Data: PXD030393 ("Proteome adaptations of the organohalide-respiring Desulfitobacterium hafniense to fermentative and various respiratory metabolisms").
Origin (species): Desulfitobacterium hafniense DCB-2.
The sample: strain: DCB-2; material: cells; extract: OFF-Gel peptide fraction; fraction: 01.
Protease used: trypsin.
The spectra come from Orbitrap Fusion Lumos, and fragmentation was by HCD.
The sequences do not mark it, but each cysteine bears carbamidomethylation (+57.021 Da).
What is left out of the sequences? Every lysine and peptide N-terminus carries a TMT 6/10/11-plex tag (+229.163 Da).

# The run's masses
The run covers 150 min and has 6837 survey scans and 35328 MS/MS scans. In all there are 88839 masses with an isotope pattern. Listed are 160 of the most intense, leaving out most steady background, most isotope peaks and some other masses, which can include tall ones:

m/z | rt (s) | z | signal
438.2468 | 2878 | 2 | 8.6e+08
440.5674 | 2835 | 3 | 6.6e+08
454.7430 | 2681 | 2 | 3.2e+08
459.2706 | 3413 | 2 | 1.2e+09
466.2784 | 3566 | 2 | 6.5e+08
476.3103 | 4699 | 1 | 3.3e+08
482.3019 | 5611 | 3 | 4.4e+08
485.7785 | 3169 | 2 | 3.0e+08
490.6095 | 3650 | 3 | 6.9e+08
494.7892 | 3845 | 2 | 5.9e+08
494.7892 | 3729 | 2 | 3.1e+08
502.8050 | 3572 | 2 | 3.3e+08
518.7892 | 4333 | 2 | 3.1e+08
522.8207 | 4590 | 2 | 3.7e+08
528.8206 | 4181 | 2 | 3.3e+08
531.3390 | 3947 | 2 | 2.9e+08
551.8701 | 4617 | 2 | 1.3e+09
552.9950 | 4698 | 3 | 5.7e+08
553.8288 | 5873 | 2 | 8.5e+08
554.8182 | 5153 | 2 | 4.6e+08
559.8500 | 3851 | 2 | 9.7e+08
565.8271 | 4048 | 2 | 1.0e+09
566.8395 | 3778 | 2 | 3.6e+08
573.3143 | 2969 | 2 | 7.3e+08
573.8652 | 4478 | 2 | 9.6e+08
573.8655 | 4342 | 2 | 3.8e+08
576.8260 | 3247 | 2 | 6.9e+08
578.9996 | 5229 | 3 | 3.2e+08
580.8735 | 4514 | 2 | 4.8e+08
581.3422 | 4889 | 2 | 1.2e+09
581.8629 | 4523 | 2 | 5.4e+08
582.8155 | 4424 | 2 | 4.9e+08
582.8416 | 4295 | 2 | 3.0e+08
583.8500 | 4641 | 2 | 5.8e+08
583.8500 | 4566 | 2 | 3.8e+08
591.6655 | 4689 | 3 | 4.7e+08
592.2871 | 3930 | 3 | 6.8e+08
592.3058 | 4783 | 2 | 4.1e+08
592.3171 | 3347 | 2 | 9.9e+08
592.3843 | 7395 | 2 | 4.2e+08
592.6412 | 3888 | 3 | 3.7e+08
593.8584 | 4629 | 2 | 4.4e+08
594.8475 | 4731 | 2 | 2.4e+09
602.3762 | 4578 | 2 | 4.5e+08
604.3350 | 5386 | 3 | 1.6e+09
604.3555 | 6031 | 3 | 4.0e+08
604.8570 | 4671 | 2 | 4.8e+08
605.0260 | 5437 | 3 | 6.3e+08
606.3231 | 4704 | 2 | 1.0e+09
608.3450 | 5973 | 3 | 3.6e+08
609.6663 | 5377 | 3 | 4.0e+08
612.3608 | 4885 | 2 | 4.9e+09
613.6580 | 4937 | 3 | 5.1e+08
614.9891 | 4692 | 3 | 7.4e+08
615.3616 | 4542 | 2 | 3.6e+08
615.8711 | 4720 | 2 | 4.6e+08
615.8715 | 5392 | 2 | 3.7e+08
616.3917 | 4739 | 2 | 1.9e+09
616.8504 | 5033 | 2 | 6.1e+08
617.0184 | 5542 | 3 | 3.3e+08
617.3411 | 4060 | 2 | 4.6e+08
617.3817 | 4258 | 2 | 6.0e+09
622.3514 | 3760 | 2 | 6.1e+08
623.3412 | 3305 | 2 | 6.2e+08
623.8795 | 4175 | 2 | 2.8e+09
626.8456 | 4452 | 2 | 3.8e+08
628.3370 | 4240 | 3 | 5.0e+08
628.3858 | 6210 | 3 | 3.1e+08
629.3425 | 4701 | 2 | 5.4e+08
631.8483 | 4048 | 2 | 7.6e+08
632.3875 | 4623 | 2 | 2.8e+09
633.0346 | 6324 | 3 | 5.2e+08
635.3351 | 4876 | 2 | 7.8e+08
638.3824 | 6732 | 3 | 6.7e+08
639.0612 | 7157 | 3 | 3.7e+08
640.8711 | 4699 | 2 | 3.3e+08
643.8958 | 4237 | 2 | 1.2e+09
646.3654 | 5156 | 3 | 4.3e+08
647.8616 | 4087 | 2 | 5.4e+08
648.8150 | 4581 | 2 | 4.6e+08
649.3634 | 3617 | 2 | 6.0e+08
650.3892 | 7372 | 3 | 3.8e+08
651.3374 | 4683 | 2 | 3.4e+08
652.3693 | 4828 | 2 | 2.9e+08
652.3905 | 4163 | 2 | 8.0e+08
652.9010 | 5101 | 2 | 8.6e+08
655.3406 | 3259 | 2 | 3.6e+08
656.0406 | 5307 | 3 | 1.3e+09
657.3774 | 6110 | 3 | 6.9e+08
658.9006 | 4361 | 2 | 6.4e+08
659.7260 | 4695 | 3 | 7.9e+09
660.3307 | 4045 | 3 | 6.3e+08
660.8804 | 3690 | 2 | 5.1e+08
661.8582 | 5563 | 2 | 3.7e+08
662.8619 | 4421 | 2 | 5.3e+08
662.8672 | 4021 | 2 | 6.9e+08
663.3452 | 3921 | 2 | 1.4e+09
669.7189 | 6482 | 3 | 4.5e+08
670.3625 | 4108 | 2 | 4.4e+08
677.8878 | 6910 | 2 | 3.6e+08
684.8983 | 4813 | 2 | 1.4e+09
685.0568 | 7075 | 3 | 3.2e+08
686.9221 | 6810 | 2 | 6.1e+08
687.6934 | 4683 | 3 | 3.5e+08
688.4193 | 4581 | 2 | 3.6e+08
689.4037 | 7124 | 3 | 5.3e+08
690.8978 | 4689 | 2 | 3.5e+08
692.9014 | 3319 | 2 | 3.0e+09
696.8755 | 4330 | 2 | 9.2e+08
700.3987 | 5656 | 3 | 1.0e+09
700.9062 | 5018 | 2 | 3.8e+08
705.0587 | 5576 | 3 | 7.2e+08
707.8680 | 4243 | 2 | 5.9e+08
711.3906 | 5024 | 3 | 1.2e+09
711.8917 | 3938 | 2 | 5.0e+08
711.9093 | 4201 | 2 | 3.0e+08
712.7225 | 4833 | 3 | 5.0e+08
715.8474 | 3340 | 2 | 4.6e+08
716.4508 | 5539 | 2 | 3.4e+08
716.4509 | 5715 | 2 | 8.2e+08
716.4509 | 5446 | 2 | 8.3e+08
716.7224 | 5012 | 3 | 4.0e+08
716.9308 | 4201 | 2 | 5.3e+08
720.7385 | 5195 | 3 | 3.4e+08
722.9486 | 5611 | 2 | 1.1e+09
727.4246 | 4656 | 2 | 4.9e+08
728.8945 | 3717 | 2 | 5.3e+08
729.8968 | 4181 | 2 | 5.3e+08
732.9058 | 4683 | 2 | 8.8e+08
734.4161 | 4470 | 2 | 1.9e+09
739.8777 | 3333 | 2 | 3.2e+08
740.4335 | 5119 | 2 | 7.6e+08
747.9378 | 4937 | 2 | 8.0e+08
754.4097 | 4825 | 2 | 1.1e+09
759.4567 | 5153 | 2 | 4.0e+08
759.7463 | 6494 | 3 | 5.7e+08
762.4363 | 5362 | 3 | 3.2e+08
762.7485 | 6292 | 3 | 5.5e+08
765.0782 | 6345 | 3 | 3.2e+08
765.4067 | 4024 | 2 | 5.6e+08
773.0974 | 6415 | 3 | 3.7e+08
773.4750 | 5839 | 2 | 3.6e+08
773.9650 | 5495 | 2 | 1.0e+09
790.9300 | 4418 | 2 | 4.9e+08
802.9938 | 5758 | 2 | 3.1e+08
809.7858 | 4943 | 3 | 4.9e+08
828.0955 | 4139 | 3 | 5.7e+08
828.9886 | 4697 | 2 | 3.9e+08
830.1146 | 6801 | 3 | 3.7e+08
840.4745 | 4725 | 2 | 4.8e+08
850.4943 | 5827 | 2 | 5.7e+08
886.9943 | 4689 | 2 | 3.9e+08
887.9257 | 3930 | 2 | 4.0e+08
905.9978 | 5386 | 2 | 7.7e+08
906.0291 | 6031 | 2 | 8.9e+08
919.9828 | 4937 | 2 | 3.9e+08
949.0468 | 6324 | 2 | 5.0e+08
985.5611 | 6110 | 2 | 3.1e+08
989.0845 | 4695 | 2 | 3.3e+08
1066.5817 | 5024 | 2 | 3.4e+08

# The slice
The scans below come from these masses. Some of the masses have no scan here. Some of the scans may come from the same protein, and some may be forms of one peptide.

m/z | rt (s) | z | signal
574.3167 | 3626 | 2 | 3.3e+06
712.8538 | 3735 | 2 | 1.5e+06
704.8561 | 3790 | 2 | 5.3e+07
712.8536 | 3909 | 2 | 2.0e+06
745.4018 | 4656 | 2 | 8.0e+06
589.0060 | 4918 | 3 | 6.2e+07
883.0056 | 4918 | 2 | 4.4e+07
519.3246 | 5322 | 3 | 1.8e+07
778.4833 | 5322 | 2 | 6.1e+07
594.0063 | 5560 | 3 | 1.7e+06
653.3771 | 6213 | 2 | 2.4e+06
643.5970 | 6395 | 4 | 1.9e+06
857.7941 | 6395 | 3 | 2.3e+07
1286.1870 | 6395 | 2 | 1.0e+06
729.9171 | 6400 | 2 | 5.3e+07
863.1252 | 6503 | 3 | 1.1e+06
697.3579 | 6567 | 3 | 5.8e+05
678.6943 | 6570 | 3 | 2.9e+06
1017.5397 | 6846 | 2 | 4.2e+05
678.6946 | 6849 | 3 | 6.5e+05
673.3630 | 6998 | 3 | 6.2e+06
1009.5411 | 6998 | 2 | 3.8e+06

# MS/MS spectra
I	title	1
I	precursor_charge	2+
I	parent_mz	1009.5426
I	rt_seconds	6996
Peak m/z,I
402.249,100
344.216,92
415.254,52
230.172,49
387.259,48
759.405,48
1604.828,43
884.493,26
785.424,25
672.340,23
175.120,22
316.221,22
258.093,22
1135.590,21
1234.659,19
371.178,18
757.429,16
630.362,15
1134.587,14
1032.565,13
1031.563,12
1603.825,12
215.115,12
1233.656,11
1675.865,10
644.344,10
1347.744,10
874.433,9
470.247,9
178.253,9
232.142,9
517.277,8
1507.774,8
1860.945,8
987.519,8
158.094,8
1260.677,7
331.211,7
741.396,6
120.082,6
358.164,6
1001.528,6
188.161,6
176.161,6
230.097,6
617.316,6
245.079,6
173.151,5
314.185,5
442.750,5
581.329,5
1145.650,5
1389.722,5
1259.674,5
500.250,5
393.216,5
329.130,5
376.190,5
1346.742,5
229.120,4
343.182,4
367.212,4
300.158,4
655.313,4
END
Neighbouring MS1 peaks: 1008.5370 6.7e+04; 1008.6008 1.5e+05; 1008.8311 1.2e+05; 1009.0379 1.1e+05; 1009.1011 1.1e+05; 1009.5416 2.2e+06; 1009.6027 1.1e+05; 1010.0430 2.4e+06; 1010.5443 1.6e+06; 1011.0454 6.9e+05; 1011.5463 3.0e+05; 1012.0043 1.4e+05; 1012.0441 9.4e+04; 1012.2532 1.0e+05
Top hit: NAPCIVFIDEIDAVGR
How sure: very strong
Explained peaks: y1 175.12; y2 232.14; y3 331.21; y4 402.25; y5 517.28; y6 630.36; y7 759.41; y8 874.43; y9 987.52; y10 1134.59; y11 1233.66; y12 1346.74; y14 1603.83; b1 344.22; b2 415.25; b4 672.34; b5 785.42; b6 884.49; b7 1031.56; b9 1259.67; y1-NH3 158.09; y2-NH3 215.12; y3-NH3 314.19; y5-NH3 500.25; y7-H2O 741.40; b4-NH3 655.31; a1 316.22; a2 387.26; a4 644.34; a5 757.43; internal ID 229.12; internal PC-CO 230.10; internal DE 245.08; internal PC 258.09; internal IDA 300.16; internal APC 329.13; internal IDE 358.16; internal PCI 371.18; internal FID 376.19; internal PCIV 470.25; internal PCIVF 617.32; imm F 120.08; cleaved tag 230.17; b7 iso1 1032.57; b9 iso1 1260.68

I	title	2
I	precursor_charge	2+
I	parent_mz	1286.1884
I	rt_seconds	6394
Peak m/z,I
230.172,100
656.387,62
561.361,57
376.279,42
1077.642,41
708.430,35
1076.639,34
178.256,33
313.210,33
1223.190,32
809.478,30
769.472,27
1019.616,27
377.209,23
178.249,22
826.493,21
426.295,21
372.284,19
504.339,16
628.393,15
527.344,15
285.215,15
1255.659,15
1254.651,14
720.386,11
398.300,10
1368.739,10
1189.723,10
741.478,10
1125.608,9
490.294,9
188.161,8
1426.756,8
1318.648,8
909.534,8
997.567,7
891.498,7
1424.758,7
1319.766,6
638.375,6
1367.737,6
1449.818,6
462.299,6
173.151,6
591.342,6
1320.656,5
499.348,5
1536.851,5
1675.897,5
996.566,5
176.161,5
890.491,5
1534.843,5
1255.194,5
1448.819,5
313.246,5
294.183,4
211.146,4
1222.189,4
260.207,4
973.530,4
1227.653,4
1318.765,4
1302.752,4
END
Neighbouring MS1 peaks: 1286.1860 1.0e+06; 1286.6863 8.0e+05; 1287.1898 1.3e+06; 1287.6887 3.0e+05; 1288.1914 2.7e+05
Top hit: M(+15.99)ITELGM(+15.99)SEELGPLTFGQK
How sure: very strong
Explained peaks: y1 376.28; y2 504.34; y3 561.36; y4 708.43; y5 809.48; y7 1019.62; y8 1076.64; y9 1189.72; y10 1318.77; y12 1534.84; b1 377.21; b2 490.29; b3 591.34; b4 720.39; b6 890.49; b2-CH4SO 426.30; b3-CH4SO 527.34; b4-CH4SO 656.39; b5-CH4SO 769.47; b6-CH4SO 826.49; b7-CH4SO 973.53; b10-CH4SO 1318.65; a2 462.30; cleaved tag 230.17; y8 iso1 1077.64; y10 iso1 1319.77

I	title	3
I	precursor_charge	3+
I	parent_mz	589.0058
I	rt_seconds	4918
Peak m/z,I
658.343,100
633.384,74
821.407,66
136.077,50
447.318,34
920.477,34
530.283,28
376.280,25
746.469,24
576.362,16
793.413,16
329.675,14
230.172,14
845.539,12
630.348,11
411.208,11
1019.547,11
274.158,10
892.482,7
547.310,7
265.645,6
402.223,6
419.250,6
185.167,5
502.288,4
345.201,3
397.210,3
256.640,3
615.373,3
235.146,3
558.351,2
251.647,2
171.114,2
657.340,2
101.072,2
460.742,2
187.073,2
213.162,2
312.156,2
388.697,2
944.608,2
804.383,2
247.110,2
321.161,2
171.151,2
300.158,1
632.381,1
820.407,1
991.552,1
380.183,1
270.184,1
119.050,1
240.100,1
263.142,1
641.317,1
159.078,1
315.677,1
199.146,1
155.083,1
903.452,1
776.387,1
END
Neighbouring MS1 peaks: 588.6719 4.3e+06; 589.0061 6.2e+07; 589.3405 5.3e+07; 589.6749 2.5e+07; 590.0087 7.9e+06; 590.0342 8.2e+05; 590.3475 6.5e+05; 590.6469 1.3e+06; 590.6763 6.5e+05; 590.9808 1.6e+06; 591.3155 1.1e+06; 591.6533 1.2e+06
Top hit: DGQQYVVLGEAK
How sure: very strong
Explained peaks: y1 376.28; y2 447.32; y3 576.36; y4 633.38; y5 746.47; y6 845.54; y7 944.61; b1 345.20; b2 402.22; b3 530.28; b4 658.34; b5 821.41; b6 920.48; b7 1019.55; y3-H2O 558.35; y4-H2O 615.37; b4-NH3 641.32; b5-NH3 804.38; b6-NH3 903.45; a3 502.29; a4 630.35; a5 793.41; a6 892.48; a7 991.55; internal GE-CO 159.08; internal LG 171.11; internal VV-CO 171.15; internal VL-CO 185.17; internal GE 187.07; internal VV 199.15; internal VL 213.16; internal YV-CO 235.15; internal YV 263.14; internal VLG 270.18; internal LGE 300.16; imm Q 101.07; imm Y 136.08; cleaved tag 230.17

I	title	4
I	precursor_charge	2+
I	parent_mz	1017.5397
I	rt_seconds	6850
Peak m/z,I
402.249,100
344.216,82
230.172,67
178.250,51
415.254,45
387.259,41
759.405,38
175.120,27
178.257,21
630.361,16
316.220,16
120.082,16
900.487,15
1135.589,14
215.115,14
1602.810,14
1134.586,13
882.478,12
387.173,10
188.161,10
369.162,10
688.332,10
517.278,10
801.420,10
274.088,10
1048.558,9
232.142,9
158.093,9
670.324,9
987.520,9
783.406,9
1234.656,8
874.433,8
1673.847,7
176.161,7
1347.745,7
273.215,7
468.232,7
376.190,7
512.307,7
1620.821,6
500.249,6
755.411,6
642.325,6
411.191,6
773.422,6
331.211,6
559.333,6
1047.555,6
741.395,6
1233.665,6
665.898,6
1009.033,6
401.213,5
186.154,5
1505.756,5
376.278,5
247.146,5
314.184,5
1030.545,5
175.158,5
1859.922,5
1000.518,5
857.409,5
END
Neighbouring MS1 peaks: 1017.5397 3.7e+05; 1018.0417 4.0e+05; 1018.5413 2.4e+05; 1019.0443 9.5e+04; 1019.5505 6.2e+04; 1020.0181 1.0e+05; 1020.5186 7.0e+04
Relative to scan 1, the neutral mass is about 15.99 Da heavier. Shared peaks include that scan's y4, y5, y6, y7, y8, y9, y10 and y11. Moved by the same mass: scan 1's b4 to 688.33, b5 to 801.42, b6 to 900.49, b7 to 1047.56.
Top hit: NAP(+15.99)CIVFIDEIDAVGR
How sure: moderate
Explained peaks: y1 175.12; y2 232.14; y3 331.21; y4 402.25; y5 517.28; y6 630.36; y7 759.41; y8 874.43; y9 987.52; y10 1134.59; y11 1233.67; b1 344.22; b2 415.25; b4 688.33; b5 801.42; b6 900.49; b7 1047.56; y1-NH3 158.09; y2-NH3 215.12; y3-NH3 314.18; y5-NH3 500.25; y7-H2O 741.40; y8-NH3 857.41; y15-NH3 1673.85; b4-H2O 670.32; b5-H2O 783.41; b6-H2O 882.48; a1 316.22; a2 387.26; a5 773.42; precursor-NH3++ 1009.03; internal VF 247.15; internal P(+15.99)C 274.09; internal FID 376.19; internal P(+15.99)CI 387.17; imm F 120.08; cleaved tag 230.17; y10 iso1 1135.59

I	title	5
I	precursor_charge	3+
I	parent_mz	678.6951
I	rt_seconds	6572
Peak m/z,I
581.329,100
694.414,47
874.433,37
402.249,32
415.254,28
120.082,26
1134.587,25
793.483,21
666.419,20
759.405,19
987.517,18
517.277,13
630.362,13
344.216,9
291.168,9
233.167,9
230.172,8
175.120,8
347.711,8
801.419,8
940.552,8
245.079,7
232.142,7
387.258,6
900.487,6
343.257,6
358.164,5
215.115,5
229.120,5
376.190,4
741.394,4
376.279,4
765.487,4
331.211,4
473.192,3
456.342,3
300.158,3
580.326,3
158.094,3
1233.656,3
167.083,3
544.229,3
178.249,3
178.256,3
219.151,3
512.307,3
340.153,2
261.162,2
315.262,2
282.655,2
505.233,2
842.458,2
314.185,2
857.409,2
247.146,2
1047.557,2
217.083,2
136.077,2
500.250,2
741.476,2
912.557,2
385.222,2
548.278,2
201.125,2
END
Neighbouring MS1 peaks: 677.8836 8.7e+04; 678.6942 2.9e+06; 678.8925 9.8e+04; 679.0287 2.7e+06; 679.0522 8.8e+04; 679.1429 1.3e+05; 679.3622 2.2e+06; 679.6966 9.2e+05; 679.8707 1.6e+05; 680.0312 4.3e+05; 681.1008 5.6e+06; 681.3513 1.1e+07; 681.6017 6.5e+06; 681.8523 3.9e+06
Against scan 1, the neutral mass is about 15.99 Da heavier. The peaks in common include scan 1's y4, y5, y6, y7, y8, y9, y10 and y11. Moved by the same mass: scan 1's b5 to 801.42, b6 to 900.49, b7 to 1047.56.
Top hit: NAP(+15.99)CIVFIDEIDAVGR
How sure: weak
Explained peaks: y1 175.12; y2 232.14; y3 331.21; y4 402.25; y5 517.28; y6 630.36; y7 759.41; y8 874.43; y9 987.52; y10 1134.59; y11 1233.66; b1 344.22; b2 415.25; b5 801.42; b6 900.49; b7 1047.56; y1-NH3 158.09; y2-NH3 215.12; y3-NH3 314.19; y4-NH3 385.22; y5-NH3 500.25; y7-H2O 741.39; y8-NH3 857.41; a2 387.26; internal ID-CO 201.13; internal DE-CO 217.08; internal VF-CO 219.15; internal ID 229.12; internal FI-CO 233.17; internal DE 245.08; internal VF 247.15; internal FI 261.16; internal IDA 300.16; internal IDE-H2O 340.15; internal IDE 358.16; internal FID 376.19; internal DEID 473.19; internal FIDE 505.23; imm F 120.08; cleaved tag 230.17

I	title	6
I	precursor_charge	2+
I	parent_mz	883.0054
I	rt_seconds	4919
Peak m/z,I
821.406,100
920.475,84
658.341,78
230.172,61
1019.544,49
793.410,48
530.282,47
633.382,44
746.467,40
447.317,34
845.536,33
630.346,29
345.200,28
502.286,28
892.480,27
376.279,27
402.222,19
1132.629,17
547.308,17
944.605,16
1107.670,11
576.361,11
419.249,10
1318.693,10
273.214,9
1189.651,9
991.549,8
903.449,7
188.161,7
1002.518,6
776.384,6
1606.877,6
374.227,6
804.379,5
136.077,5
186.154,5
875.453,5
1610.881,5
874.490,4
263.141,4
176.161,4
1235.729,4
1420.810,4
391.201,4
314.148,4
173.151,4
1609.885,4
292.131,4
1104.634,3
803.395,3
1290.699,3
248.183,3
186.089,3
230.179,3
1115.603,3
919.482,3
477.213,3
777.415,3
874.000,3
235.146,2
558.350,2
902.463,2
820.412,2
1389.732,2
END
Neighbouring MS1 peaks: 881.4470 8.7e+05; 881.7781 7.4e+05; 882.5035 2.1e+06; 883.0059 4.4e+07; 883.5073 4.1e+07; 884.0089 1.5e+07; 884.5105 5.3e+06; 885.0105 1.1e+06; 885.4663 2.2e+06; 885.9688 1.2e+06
Same neutral mass as scan 3, at another charge and at about the same time. Recurring here: that scan's b7, y1, y2, y3, y4, y5, y6 and y7.
Top hit: DGQQYVVLGEAK
How sure: very strong
Explained peaks: y1 376.28; y2 447.32; y3 576.36; y4 633.38; y5 746.47; y6 845.54; y7 944.61; y8 1107.67; y9 1235.73; y11 1420.81; b1 345.20; b2 402.22; b3 530.28; b4 658.34; b5 821.41; b6 920.48; b7 1019.54; b8 1132.63; b9 1189.65; b10 1318.69; b11 1389.73; y3-H2O 558.35; b5-H2O 803.40; b5-NH3 804.38; b6-H2O 902.46; b6-NH3 903.45; b7-NH3 1002.52; b8-NH3 1115.60; a2 374.23; a3 502.29; a4 630.35; a5 793.41; a6 892.48; a7 991.55; a8 1104.63; a10 1290.70; precursor-H2O++ 874.00; precursor-NH3++ 874.49; internal GQ 186.09; internal YV-CO 235.15; internal YV 263.14; internal QY 292.13; internal GQQ 314.15; internal QYV 391.20; internal GQQY 477.21; imm Y 136.08; cleaved tag 230.17

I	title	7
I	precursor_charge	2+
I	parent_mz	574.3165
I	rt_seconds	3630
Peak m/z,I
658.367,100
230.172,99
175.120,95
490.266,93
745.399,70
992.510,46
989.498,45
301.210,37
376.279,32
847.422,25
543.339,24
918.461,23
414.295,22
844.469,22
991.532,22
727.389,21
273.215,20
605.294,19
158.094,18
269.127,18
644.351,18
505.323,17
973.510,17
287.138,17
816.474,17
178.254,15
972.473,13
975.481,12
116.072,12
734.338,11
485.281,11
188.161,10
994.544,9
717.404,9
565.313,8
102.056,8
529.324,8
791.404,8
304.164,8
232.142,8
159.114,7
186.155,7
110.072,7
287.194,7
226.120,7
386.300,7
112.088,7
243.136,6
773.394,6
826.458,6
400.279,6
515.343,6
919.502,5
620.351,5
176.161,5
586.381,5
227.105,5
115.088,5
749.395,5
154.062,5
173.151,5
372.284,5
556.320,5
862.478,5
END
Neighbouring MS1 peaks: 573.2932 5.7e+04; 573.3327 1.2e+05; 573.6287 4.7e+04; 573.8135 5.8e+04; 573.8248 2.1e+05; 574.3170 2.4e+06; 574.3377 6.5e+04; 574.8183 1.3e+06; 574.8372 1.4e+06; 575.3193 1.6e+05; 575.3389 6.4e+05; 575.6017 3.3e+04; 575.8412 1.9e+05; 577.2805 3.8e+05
Top hit: ALEDSVER
How sure: very strong
Explained peaks: y1 175.12; y2 304.16; y4 490.27; y5 605.29; y6 734.34; y7 847.42; b1 301.21; b2 414.30; b3 543.34; b4 658.37; b5 745.40; b6 844.47; b7 973.51; y1-NH3 158.09; y2-NH3 287.14; b5-H2O 727.39; b6-H2O 826.46; a1 273.22; a2 386.30; a3 515.34; a5 717.40; a6 816.47; precursor-H2O++ 565.31; internal LE 243.14; imm E 102.06; imm R-NH3 112.09; cleaved tag 230.17

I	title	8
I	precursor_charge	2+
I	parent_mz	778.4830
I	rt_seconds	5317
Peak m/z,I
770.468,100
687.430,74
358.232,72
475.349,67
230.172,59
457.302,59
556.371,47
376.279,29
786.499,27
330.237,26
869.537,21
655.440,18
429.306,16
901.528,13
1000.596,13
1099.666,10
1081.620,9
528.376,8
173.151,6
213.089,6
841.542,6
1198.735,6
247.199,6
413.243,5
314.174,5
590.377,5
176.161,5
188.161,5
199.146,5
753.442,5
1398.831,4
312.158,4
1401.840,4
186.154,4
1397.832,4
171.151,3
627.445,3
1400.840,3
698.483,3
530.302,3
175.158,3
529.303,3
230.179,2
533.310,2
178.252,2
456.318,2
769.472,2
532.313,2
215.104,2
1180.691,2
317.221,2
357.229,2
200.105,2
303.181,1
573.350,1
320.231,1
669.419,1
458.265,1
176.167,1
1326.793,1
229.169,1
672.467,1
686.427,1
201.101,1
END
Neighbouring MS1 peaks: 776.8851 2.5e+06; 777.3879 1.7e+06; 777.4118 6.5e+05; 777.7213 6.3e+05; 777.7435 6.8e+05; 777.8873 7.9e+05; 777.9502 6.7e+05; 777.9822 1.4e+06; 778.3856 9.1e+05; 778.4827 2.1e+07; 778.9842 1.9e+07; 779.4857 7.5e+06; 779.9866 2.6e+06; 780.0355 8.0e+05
Top hit: QVVVDVPDVK
How sure: very strong
Explained peaks: y1 376.28; y2 475.35; y3 590.38; y4 687.43; y5 786.50; y6 901.53; y7 1000.60; y8 1099.67; y9 1198.74; b1 358.23; b2 457.30; b3 556.37; b4 655.44; b5 770.47; b6 869.54; b8 1081.62; b9 1180.69; y3-NH3 573.35; y4-H2O 669.42; b5-NH3 753.44; a1 330.24; a2 429.31; a3 528.38; a4 627.45; a6 841.54; precursor-H2O++ 769.47; internal VV-CO 171.15; internal VV 199.15; internal PD 213.09; internal VD 215.10; internal DVP 312.16; internal VVD 314.17; internal VVVD 413.24; cleaved tag 230.17

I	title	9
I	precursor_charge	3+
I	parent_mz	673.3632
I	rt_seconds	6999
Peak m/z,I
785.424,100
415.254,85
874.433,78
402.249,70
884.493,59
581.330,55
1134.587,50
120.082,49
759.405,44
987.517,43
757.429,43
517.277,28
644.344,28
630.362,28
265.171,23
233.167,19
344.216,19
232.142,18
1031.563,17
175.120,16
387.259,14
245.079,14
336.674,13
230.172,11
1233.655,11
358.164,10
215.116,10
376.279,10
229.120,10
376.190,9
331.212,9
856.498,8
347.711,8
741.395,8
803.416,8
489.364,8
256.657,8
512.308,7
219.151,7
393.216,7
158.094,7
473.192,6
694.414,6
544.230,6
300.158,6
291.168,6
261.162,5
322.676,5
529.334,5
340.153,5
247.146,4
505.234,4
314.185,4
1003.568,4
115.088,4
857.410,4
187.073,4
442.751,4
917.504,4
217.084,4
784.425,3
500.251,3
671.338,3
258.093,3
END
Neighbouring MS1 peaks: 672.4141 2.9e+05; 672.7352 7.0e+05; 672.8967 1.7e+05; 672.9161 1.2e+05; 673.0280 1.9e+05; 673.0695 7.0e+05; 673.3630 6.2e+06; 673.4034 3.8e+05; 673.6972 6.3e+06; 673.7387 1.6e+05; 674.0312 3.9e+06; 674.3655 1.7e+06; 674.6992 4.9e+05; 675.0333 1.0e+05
The same neutral mass as scan 1, at another charge and at about the same time. The peaks in common include that scan's y4, y5, y6, y7, y8, y9, y10 and y11.
Top hit: NAPCIVFIDEIDAVGR
How sure: very strong
Explained peaks: y1 175.12; y2 232.14; y3 331.21; y4 402.25; y5 517.28; y6 630.36; y7 759.41; y8 874.43; y9 987.52; y10 1134.59; y11 1233.66; b1 344.22; b2 415.25; b3 512.31; b5 785.42; b6 884.49; b7 1031.56; y1-NH3 158.09; y2-NH3 215.12; y3-NH3 314.19; y5-NH3 500.25; y7-H2O 741.40; y8-NH3 857.41; a2 387.26; a5 757.43; a6 856.50; a7 1003.57; internal DA 187.07; internal DE-CO 217.08; internal VF-CO 219.15; internal ID 229.12; internal FI-CO 233.17; internal DE 245.08; internal VF 247.15; internal PC 258.09; internal FI 261.16; internal IDA 300.16; internal IDE-H2O 340.15; internal IDE 358.16; internal FID 376.19; internal DEID 473.19; internal FIDE 505.23; imm F 120.08; cleaved tag 230.17

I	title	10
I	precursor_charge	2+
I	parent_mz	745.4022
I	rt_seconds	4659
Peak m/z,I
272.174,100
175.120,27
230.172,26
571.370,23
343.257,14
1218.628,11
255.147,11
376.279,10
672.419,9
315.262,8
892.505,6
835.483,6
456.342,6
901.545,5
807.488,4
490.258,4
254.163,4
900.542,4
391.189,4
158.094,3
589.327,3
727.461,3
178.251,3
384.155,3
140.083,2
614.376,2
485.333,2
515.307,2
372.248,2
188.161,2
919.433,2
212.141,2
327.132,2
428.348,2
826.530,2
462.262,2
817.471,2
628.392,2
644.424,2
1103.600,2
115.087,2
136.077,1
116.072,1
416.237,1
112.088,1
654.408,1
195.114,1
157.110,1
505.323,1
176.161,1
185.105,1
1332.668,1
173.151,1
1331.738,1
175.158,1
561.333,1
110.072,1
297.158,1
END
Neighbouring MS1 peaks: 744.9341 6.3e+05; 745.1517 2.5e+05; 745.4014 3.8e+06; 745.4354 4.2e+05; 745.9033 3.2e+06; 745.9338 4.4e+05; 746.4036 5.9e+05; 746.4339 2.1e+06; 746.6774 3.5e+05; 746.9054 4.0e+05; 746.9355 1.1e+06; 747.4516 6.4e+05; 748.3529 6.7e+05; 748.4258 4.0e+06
Top hit: LIDTYGPNDPR
How sure: very strong
Explained peaks: y1 175.12; y2 272.17; y8 919.43; b1 343.26; b2 456.34; b3 571.37; b4 672.42; b5 835.48; b6 892.51; b8 1103.60; b9 1218.63; y1-H2O 157.11; y1-NH3 158.09; y2-H2O 254.16; y2-NH3 255.15; b4-H2O 654.41; b5-H2O 817.47; a1 315.26; a2 428.35; a4 644.42; a5 807.49; internal PND 327.13; internal GPND 384.16; imm R-NH3 112.09; imm Y 136.08; cleaved tag 230.17

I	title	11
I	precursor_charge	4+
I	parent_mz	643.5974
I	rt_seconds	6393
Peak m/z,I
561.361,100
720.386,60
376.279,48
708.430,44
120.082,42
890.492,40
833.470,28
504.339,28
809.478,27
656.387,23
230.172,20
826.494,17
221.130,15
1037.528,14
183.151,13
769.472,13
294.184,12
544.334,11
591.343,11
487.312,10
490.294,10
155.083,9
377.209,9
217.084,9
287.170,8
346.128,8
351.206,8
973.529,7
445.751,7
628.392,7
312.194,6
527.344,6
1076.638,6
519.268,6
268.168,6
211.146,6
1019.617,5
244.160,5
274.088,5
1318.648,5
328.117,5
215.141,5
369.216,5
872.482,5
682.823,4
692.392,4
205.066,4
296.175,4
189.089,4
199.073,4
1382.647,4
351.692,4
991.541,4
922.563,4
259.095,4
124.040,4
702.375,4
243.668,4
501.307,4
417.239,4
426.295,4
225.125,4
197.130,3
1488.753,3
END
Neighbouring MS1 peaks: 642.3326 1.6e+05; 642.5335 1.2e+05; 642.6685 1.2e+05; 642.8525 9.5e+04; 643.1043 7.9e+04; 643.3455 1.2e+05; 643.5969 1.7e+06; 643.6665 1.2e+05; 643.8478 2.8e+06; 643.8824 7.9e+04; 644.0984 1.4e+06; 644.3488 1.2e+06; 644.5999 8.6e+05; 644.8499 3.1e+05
Same neutral mass as scan 2, at another charge and at about the same time. Recurring here: that scan's b6, y1, y2, y3, y4, y5, y7 and y8.
Top hit: M(+15.99)ITELGM(+15.99)SEELGPLTFGQK
How sure: very strong
Explained peaks: y1 376.28; y2 504.34; y3 561.36; y4 708.43; y5 809.48; y6 922.56; y7 1019.62; y8 1076.64; b1 377.21; b2 490.29; b3 591.34; b4 720.39; b5 833.47; b6 890.49; b7 1037.53; b10 1382.65; y2-NH3 487.31; y2-NH3++ 244.16; y3-NH3 544.33; y7-H2O++ 501.31; b2-CH4SO 426.30; b3-CH4SO 527.34; b4-CH4SO 656.39; b4-H2O 702.38; b5-CH4SO 769.47; b6-CH4SO 826.49; b6-H2O 872.48; b7-CH4SO 973.53; b10-CH4SO 1318.65; b12-CH4SO 1488.75; a4 692.39; internal GP 155.08; internal PL-CO 183.15; internal SE-CO 189.09; internal IT-H2O 197.13; internal SE-H2O 199.07; internal GM(+15.99) 205.07; internal PL 211.15; internal IT 215.14; internal SE 217.08; internal EE 259.10; internal LGP 268.17; internal PLT-H2O 294.18; internal PLT 312.19; internal SEE-H2O 328.12; internal SEE 346.13; internal GPLT 369.22; imm F 120.08; cleaved tag 230.17

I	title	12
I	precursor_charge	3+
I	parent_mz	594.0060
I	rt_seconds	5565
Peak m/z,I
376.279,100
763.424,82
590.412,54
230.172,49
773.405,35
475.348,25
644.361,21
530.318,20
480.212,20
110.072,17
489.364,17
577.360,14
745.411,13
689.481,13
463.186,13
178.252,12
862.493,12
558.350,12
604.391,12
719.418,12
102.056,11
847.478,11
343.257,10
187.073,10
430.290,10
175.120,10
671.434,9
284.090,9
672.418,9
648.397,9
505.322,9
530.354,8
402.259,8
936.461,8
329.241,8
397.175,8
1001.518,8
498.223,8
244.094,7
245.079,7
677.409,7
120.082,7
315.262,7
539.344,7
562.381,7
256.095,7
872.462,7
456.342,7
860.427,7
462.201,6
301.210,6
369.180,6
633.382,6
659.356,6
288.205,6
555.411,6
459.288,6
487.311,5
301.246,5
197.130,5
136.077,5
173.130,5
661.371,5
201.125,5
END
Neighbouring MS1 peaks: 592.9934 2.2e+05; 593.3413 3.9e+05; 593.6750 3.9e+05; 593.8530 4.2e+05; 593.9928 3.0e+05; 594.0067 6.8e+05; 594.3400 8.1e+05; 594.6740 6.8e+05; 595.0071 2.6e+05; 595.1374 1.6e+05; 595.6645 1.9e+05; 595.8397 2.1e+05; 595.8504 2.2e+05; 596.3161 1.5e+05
Top hit: VTFADVAGADEVK
How sure: very strong
Explained peaks: y1 376.28; y2 475.35; y3 604.39; y4 719.42; y6 847.48; b1 329.24; b2 430.29; b3 577.36; b4 648.40; b5 763.42; b6 862.49; b5-H2O 745.41; a1 301.25; internal GAD 244.09; imm E 102.06; imm F 120.08; cleaved tag 230.17

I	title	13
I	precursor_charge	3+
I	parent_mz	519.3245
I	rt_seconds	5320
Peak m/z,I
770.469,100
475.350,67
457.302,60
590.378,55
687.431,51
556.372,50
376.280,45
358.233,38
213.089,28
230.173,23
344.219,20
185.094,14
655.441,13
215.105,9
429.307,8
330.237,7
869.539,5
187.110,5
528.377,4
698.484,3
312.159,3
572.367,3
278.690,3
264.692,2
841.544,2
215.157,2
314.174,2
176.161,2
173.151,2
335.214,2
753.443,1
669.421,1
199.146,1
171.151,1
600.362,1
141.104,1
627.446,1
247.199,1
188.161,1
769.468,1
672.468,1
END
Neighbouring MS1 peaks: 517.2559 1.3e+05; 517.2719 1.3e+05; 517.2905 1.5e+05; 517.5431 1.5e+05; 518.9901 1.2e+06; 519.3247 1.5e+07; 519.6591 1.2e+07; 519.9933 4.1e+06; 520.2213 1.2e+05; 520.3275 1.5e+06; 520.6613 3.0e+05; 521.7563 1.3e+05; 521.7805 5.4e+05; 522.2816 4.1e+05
The same neutral mass as scan 8, in a different charge state and at about the same time. Shared peaks include that scan's b3, b4, b5, b6, y1, y2, y3 and y4.
Top hit: QVVVDVPDVK
How sure: very strong
Explained peaks: y1 376.28; y2 475.35; y3 590.38; y4 687.43; y4++ 344.22; b1 358.23; b2 457.30; b3 556.37; b4 655.44; b5 770.47; b6 869.54; y3-H2O 572.37; y4-H2O 669.42; y4-H2O++ 335.21; y5-NH3 769.47; b5-NH3 753.44; a1 330.24; a2 429.31; a3 528.38; a4 627.45; a6 841.54; internal VV-CO 171.15; internal PD-CO 185.09; internal VD-CO 187.11; internal VV 199.15; internal PD 213.09; internal VD 215.11; internal DVP 312.16; internal VVD 314.17; cleaved tag 230.17

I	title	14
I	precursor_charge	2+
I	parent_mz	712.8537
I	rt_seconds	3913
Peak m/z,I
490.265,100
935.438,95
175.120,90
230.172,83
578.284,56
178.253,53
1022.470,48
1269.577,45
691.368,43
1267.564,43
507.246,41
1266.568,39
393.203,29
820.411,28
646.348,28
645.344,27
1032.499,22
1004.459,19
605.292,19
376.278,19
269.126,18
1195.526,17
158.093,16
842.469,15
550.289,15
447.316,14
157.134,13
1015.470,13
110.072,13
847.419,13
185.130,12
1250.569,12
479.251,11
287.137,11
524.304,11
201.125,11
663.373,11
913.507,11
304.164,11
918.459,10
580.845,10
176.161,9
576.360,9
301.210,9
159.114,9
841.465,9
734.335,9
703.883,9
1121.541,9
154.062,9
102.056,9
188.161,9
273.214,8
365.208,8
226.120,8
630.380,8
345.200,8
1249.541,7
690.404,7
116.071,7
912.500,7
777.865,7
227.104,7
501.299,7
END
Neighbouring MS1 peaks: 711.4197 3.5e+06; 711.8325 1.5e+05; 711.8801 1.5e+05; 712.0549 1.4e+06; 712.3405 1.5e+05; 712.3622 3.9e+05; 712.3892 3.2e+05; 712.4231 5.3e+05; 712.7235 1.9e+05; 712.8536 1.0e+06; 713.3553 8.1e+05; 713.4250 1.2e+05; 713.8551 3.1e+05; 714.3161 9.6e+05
Against scan 7, this peptide measures about 277.07 Da heavier. Shared peaks include scan 7's y1, y2, y4, y5, y6 and y7. Shifted by that mass: that scan's b1 to 578.28 (b3 here), b2 to 691.37 (b4 here), b3 to 820.41 (b5 here), b4 to 935.44 (b6 here), b5 to 1022.47 (b7 here).
Top hit: M(+31.99)NALEDSVER
How sure: strong
Explained peaks: y1 175.12; y2 304.16; y4 490.27; y5 605.29; y6 734.34; y7 847.42; y8 918.46; y9 1032.50; b1 393.20; b2 507.25; b3 578.28; b4 691.37; b5 820.41; b6 935.44; b7 1022.47; b8 1121.54; y1-NH3 158.09; y2-NH3 287.14; y9-NH3 1015.47; b7-H2O 1004.46; a1 365.21; a2 479.25; a3 550.29; a4 663.37; internal AL-CO 157.13; internal AL 185.13; imm E 102.06; cleaved tag 230.17

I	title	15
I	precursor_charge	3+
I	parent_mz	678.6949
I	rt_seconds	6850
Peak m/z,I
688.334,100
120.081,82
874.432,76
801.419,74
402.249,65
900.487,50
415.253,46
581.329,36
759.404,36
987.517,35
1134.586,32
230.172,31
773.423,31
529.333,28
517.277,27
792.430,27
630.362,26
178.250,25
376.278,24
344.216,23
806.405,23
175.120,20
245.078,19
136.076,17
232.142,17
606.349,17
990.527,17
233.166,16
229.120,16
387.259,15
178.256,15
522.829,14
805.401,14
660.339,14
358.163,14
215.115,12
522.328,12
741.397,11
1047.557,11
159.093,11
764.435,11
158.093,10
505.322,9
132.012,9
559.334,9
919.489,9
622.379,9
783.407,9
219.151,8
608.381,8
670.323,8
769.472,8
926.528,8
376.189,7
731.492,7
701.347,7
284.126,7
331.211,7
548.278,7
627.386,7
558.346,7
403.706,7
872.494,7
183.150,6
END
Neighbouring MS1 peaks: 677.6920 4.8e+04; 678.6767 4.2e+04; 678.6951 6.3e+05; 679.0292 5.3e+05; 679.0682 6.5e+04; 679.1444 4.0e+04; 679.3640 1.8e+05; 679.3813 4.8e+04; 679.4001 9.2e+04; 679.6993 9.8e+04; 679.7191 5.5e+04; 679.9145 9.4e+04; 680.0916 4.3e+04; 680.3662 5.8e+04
Compared with scan 1, this peptide measures about 15.99 Da heavier. Shared peaks include that scan's y3, y4, y5, y6, y7, y8, y9 and y10. Shifted by that mass: that scan's b4 to 688.33, b5 to 801.42, b6 to 900.49, b7 to 1047.56.
Top hit: NAP(+15.99)CIVFIDEIDAVGR
How sure: strong
Explained peaks: y1 175.12; y2 232.14; y3 331.21; y4 402.25; y5 517.28; y6 630.36; y7 759.40; y8 874.43; y9 987.52; y10 1134.59; b1 344.22; b2 415.25; b4 688.33; b5 801.42; b6 900.49; b7 1047.56; y1-NH3 158.09; y2-NH3 215.12; y7-H2O 741.40; b4-H2O 670.32; b5-H2O 783.41; a2 387.26; a4 660.34; a5 773.42; a6 872.49; internal ID 229.12; internal DE 245.08; internal IDE 358.16; internal FID 376.19; imm F 120.08; cleaved tag 230.17

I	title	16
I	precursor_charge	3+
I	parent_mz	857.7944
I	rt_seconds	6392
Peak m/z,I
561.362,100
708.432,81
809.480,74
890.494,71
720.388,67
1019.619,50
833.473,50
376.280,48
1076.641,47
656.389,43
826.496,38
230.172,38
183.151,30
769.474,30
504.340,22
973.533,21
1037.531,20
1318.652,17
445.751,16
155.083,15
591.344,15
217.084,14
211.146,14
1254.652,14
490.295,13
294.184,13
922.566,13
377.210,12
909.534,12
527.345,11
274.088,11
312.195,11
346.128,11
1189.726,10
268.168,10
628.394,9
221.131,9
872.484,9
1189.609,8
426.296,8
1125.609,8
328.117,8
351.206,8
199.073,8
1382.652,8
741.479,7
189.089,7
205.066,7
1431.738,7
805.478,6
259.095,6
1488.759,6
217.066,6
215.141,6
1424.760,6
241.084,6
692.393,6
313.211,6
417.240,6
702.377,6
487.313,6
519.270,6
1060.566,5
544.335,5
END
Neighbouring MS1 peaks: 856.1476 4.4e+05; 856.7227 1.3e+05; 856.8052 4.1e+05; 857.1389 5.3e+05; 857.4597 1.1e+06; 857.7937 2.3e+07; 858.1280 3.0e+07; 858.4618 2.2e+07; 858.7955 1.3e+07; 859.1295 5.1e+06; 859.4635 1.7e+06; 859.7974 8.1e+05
The same neutral mass as scan 2, at another charge and at about the same time. Recurring here: scan 2's y1, y2, y3, y4, y5, y7, y8 and y9.
Top hit: M(+15.99)ITELGM(+15.99)SEELGPLTFGQK
How sure: very strong
Explained peaks: y1 376.28; y2 504.34; y3 561.36; y4 708.43; y5 809.48; y6 922.57; y7 1019.62; y8 1076.64; y9 1189.73; b1 377.21; b2 490.30; b3 591.34; b4 720.39; b5 833.47; b6 890.49; b7 1037.53; b10 1382.65; y2-NH3 487.31; y3-NH3 544.34; b2-CH4SO 426.30; b3-CH4SO 527.35; b4-CH4SO 656.39; b4-H2O 702.38; b5-CH4SO 769.47; b6-CH4SO 826.50; b6-H2O 872.48; b7-CH4SO 973.53; b8-CH4SO 1060.57; b9-CH4SO 1189.61; b10-CH4SO 1318.65; b11-CH4SO 1431.74; b12-CH4SO 1488.76; a4 692.39; a5 805.48; internal GP 155.08; internal PL-CO 183.15; internal SE-CO 189.09; internal SE-H2O 199.07; internal GM(+15.99) 205.07; internal PL 211.15; internal IT 215.14; internal SE 217.08; internal EE-H2O 241.08; internal EE 259.10; internal LGP 268.17; internal PLT-H2O 294.18; internal PLT 312.20; internal SEE-H2O 328.12; internal SEE 346.13; cleaved tag 230.17

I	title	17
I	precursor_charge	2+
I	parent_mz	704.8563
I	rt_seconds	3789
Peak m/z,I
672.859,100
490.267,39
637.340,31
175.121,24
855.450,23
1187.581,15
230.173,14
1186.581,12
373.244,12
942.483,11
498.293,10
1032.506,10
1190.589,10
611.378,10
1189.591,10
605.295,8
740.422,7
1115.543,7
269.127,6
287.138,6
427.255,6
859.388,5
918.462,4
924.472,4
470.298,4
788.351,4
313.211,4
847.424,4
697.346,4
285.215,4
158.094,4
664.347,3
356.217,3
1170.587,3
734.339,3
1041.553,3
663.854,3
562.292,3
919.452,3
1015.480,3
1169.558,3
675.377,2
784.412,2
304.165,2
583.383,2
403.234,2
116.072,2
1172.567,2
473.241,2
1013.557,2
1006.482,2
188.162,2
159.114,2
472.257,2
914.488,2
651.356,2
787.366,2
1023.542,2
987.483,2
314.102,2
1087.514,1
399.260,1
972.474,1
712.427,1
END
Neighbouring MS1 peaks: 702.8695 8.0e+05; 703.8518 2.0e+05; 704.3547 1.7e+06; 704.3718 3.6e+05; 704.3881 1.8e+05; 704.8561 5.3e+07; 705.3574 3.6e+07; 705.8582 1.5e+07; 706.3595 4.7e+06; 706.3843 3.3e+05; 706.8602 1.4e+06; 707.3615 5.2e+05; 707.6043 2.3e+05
Relative to scan 14, this peptide measures about 15.99 Da lighter. The peaks in common include scan 14's y1, y2, y4, y5, y6, y7, y8 and y9. Shifted by that mass: scan 14's b3 to 562.29, b4 to 675.38, b6 to 919.45, b7 to 1006.48.
Top hit: M(+15.99)NALEDSVER
How sure: very strong
Explained peaks: y1 175.12; y2 304.17; y3 403.23; y4 490.27; y5 605.30; y6 734.34; y7 847.42; y8 918.46; y9 1032.51; b3 562.29; b4 675.38; b6 919.45; b7 1006.48; y1-NH3 158.09; y2-NH3 287.14; y4-H2O 472.26; y9-NH3 1015.48; b2-CH4SO 427.26; b2-H2O 473.24; b3-CH4SO 498.29; b4-CH4SO 611.38; b5-CH4SO 740.42; b6-CH4SO 855.45; b7-CH4SO 942.48; b8-CH4SO 1041.55; precursor-CH4SO++ 672.86; cleaved tag 230.17

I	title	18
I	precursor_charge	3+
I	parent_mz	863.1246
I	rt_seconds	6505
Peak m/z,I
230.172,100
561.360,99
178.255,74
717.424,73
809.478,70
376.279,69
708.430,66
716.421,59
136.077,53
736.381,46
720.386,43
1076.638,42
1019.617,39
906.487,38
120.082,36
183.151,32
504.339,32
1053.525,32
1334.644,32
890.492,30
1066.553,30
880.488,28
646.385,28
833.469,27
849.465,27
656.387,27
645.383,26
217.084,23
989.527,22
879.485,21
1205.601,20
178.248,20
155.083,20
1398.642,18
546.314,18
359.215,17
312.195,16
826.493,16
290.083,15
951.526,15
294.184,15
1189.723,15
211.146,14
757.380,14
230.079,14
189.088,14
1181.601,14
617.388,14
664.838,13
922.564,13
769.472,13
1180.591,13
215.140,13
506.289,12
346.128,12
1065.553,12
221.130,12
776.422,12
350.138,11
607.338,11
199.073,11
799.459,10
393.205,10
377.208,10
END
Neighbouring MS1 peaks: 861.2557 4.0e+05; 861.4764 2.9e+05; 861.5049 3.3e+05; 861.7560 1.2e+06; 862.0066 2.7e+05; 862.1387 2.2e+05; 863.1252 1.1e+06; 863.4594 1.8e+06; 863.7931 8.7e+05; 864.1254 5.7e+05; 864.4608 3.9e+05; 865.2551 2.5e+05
Relative to scan 2, this peptide measures about 15.99 Da heavier. Recurring here: that scan's y1, y2, y3, y4, y5, y7, y8 and y9. Moved by the same mass: scan 2's b1 to 393.21, b2 to 506.29, b3 to 607.34, b4 to 736.38, b6 to 906.49.
Top hit: M(+31.99)ITELGM(+15.99)SEELGPLTFGQK
How sure: strong
Explained peaks: y1 376.28; y2 504.34; y3 561.36; y4 708.43; y5 809.48; y6 922.56; y7 1019.62; y8 1076.64; y9 1189.72; b1 393.21; b2 506.29; b3 607.34; b4 736.38; b5 849.47; b6 906.49; b7 1053.53; b10 1398.64; b7-CH4SO 989.53; b9-CH4SO 1205.60; b10-CH4SO 1334.64; internal PLT-H2O 294.18; internal PLT 312.20; internal SEE 346.13; imm F 120.08; cleaved tag 230.17

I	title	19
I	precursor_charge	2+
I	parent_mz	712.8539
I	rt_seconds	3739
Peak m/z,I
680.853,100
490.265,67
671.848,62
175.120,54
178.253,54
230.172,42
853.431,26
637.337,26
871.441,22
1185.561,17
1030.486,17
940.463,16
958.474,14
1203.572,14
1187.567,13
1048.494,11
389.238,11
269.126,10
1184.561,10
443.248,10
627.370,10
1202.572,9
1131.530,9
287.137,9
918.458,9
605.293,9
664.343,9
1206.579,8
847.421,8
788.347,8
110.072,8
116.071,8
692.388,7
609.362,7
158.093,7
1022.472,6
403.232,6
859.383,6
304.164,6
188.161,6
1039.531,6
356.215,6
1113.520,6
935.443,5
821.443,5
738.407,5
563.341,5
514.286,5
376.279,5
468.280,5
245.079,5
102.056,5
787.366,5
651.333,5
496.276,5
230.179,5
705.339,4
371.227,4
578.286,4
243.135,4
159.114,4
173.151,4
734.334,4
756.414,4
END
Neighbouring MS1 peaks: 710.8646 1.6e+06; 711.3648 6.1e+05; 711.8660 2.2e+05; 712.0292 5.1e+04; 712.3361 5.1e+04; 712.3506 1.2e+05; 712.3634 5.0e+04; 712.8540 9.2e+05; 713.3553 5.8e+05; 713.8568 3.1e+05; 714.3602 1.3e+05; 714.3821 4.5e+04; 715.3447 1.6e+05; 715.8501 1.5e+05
Same precursor as scan 14, but 3 min earlier. Shared peaks include that scan's b7, y1, y2, y4, y5, y6, y7 and y8.
Top hit: M(+31.99)NALEDSVER
How sure: strong
Explained peaks: y1 175.12; y2 304.16; y3 403.23; y4 490.27; y5 605.29; y6 734.33; y7 847.42; y8 918.46; b3 578.29; b6 935.44; b7 1022.47; y1-NH3 158.09; y2-NH3 287.14; imm E 102.06; cleaved tag 230.17

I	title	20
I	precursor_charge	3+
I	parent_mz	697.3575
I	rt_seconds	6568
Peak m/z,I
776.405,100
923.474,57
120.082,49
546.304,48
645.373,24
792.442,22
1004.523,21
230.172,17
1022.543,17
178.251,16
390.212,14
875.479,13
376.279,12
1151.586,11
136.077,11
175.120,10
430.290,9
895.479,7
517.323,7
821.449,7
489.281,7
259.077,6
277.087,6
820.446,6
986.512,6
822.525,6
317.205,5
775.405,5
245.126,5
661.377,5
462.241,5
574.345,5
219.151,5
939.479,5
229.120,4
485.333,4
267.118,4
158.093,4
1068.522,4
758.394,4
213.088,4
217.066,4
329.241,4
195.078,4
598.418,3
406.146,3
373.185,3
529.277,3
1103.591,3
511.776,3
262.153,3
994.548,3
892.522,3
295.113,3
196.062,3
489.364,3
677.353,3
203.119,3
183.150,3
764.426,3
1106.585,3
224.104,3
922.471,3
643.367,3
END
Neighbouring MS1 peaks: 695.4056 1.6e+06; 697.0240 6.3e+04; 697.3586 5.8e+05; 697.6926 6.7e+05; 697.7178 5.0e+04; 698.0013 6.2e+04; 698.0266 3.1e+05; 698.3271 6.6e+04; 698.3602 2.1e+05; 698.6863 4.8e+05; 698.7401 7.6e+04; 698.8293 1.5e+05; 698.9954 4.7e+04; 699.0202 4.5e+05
Top hit: SISGSDFVEM(+15.99)FVGVGASR
How sure: very strong
Explained peaks: y1 175.12; y2 262.15; y4 390.21; y5 489.28; y6 546.30; y7 645.37; y8 792.44; y9 939.48; y10 1068.52; b1 317.21; b2 430.29; b3 517.32; b4 574.35; b5 661.38; b6 776.41; b7 923.47; b8 1022.54; b9 1151.59; y1-NH3 158.09; y2-NH3 245.13; y4-NH3 373.19; y6-NH3 529.28; y9-CH4SO 875.48; y10-CH4SO 1004.52; y11-CH4SO 1103.59; b5-H2O 643.37; b6-H2O 758.39; a7 895.48; a8 994.55; internal VE 229.12; internal EM(+15.99)-H2O 259.08; internal M(+15.99)F-CO 267.12; internal EM(+15.99) 277.09; internal M(+15.99)F 295.11; imm F 120.08; cleaved tag 230.17

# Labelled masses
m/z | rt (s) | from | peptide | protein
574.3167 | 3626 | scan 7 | ALEDSVER | ftsH
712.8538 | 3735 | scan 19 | M(+31.99)NALEDSVER | ftsH
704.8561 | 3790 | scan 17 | M(+15.99)NALEDSVER | ftsH
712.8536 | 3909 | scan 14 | M(+31.99)NALEDSVER | ftsH
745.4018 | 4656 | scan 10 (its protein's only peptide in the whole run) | LIDTYGPNDPR | NAD-dependent epimerase/dehydratase (B8FTU9) (rests on one peptide)
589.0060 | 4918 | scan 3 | DGQQYVVLGEAK | ftsH
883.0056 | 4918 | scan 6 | DGQQYVVLGEAK | ftsH
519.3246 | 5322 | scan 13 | QVVVDVPDVK | ftsH
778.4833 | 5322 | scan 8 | QVVVDVPDVK | ftsH
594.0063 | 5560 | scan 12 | VTFADVAGADEVK | ftsH
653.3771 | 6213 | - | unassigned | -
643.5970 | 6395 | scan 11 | M(+15.99)ITELGM(+15.99)SEELGPLTFGQK | ftsH
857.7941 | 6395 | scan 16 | M(+15.99)ITELGM(+15.99)SEELGPLTFGQK | ftsH
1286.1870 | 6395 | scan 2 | M(+15.99)ITELGM(+15.99)SEELGPLTFGQK | ftsH
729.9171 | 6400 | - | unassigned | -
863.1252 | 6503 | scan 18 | M(+31.99)ITELGM(+15.99)SEELGPLTFGQK | ftsH
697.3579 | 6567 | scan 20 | SISGSDFVEM(+15.99)FVGVGASR | ftsH
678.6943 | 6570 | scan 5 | NAP(+15.99)CIVFIDEIDAVGR (uncertain) | ftsH, if the peptide is right
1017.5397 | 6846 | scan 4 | NAP(+15.99)CIVFIDEIDAVGR (uncertain) | ftsH, if the peptide is right
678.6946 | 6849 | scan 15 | NAP(+15.99)CIVFIDEIDAVGR | ftsH
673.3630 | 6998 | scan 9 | NAPCIVFIDEIDAVGR | ftsH
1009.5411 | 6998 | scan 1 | NAPCIVFIDEIDAVGR | ftsH

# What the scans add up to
- Scans 1, 2, 3, 6, 7, 8, 9, 11, 12, 13, 14, 15, 16, 17, 18, 19 and 20: 8 peptides of ATP-dependent zinc metalloprotease FtsH (ftsH, B8FZD0). These scans cover residues 68-79, 154-166, 220-237, 248-263, 321-330, 387-396 and 506-524 of its 657 residues. Scans 4 and 5 may belong here too.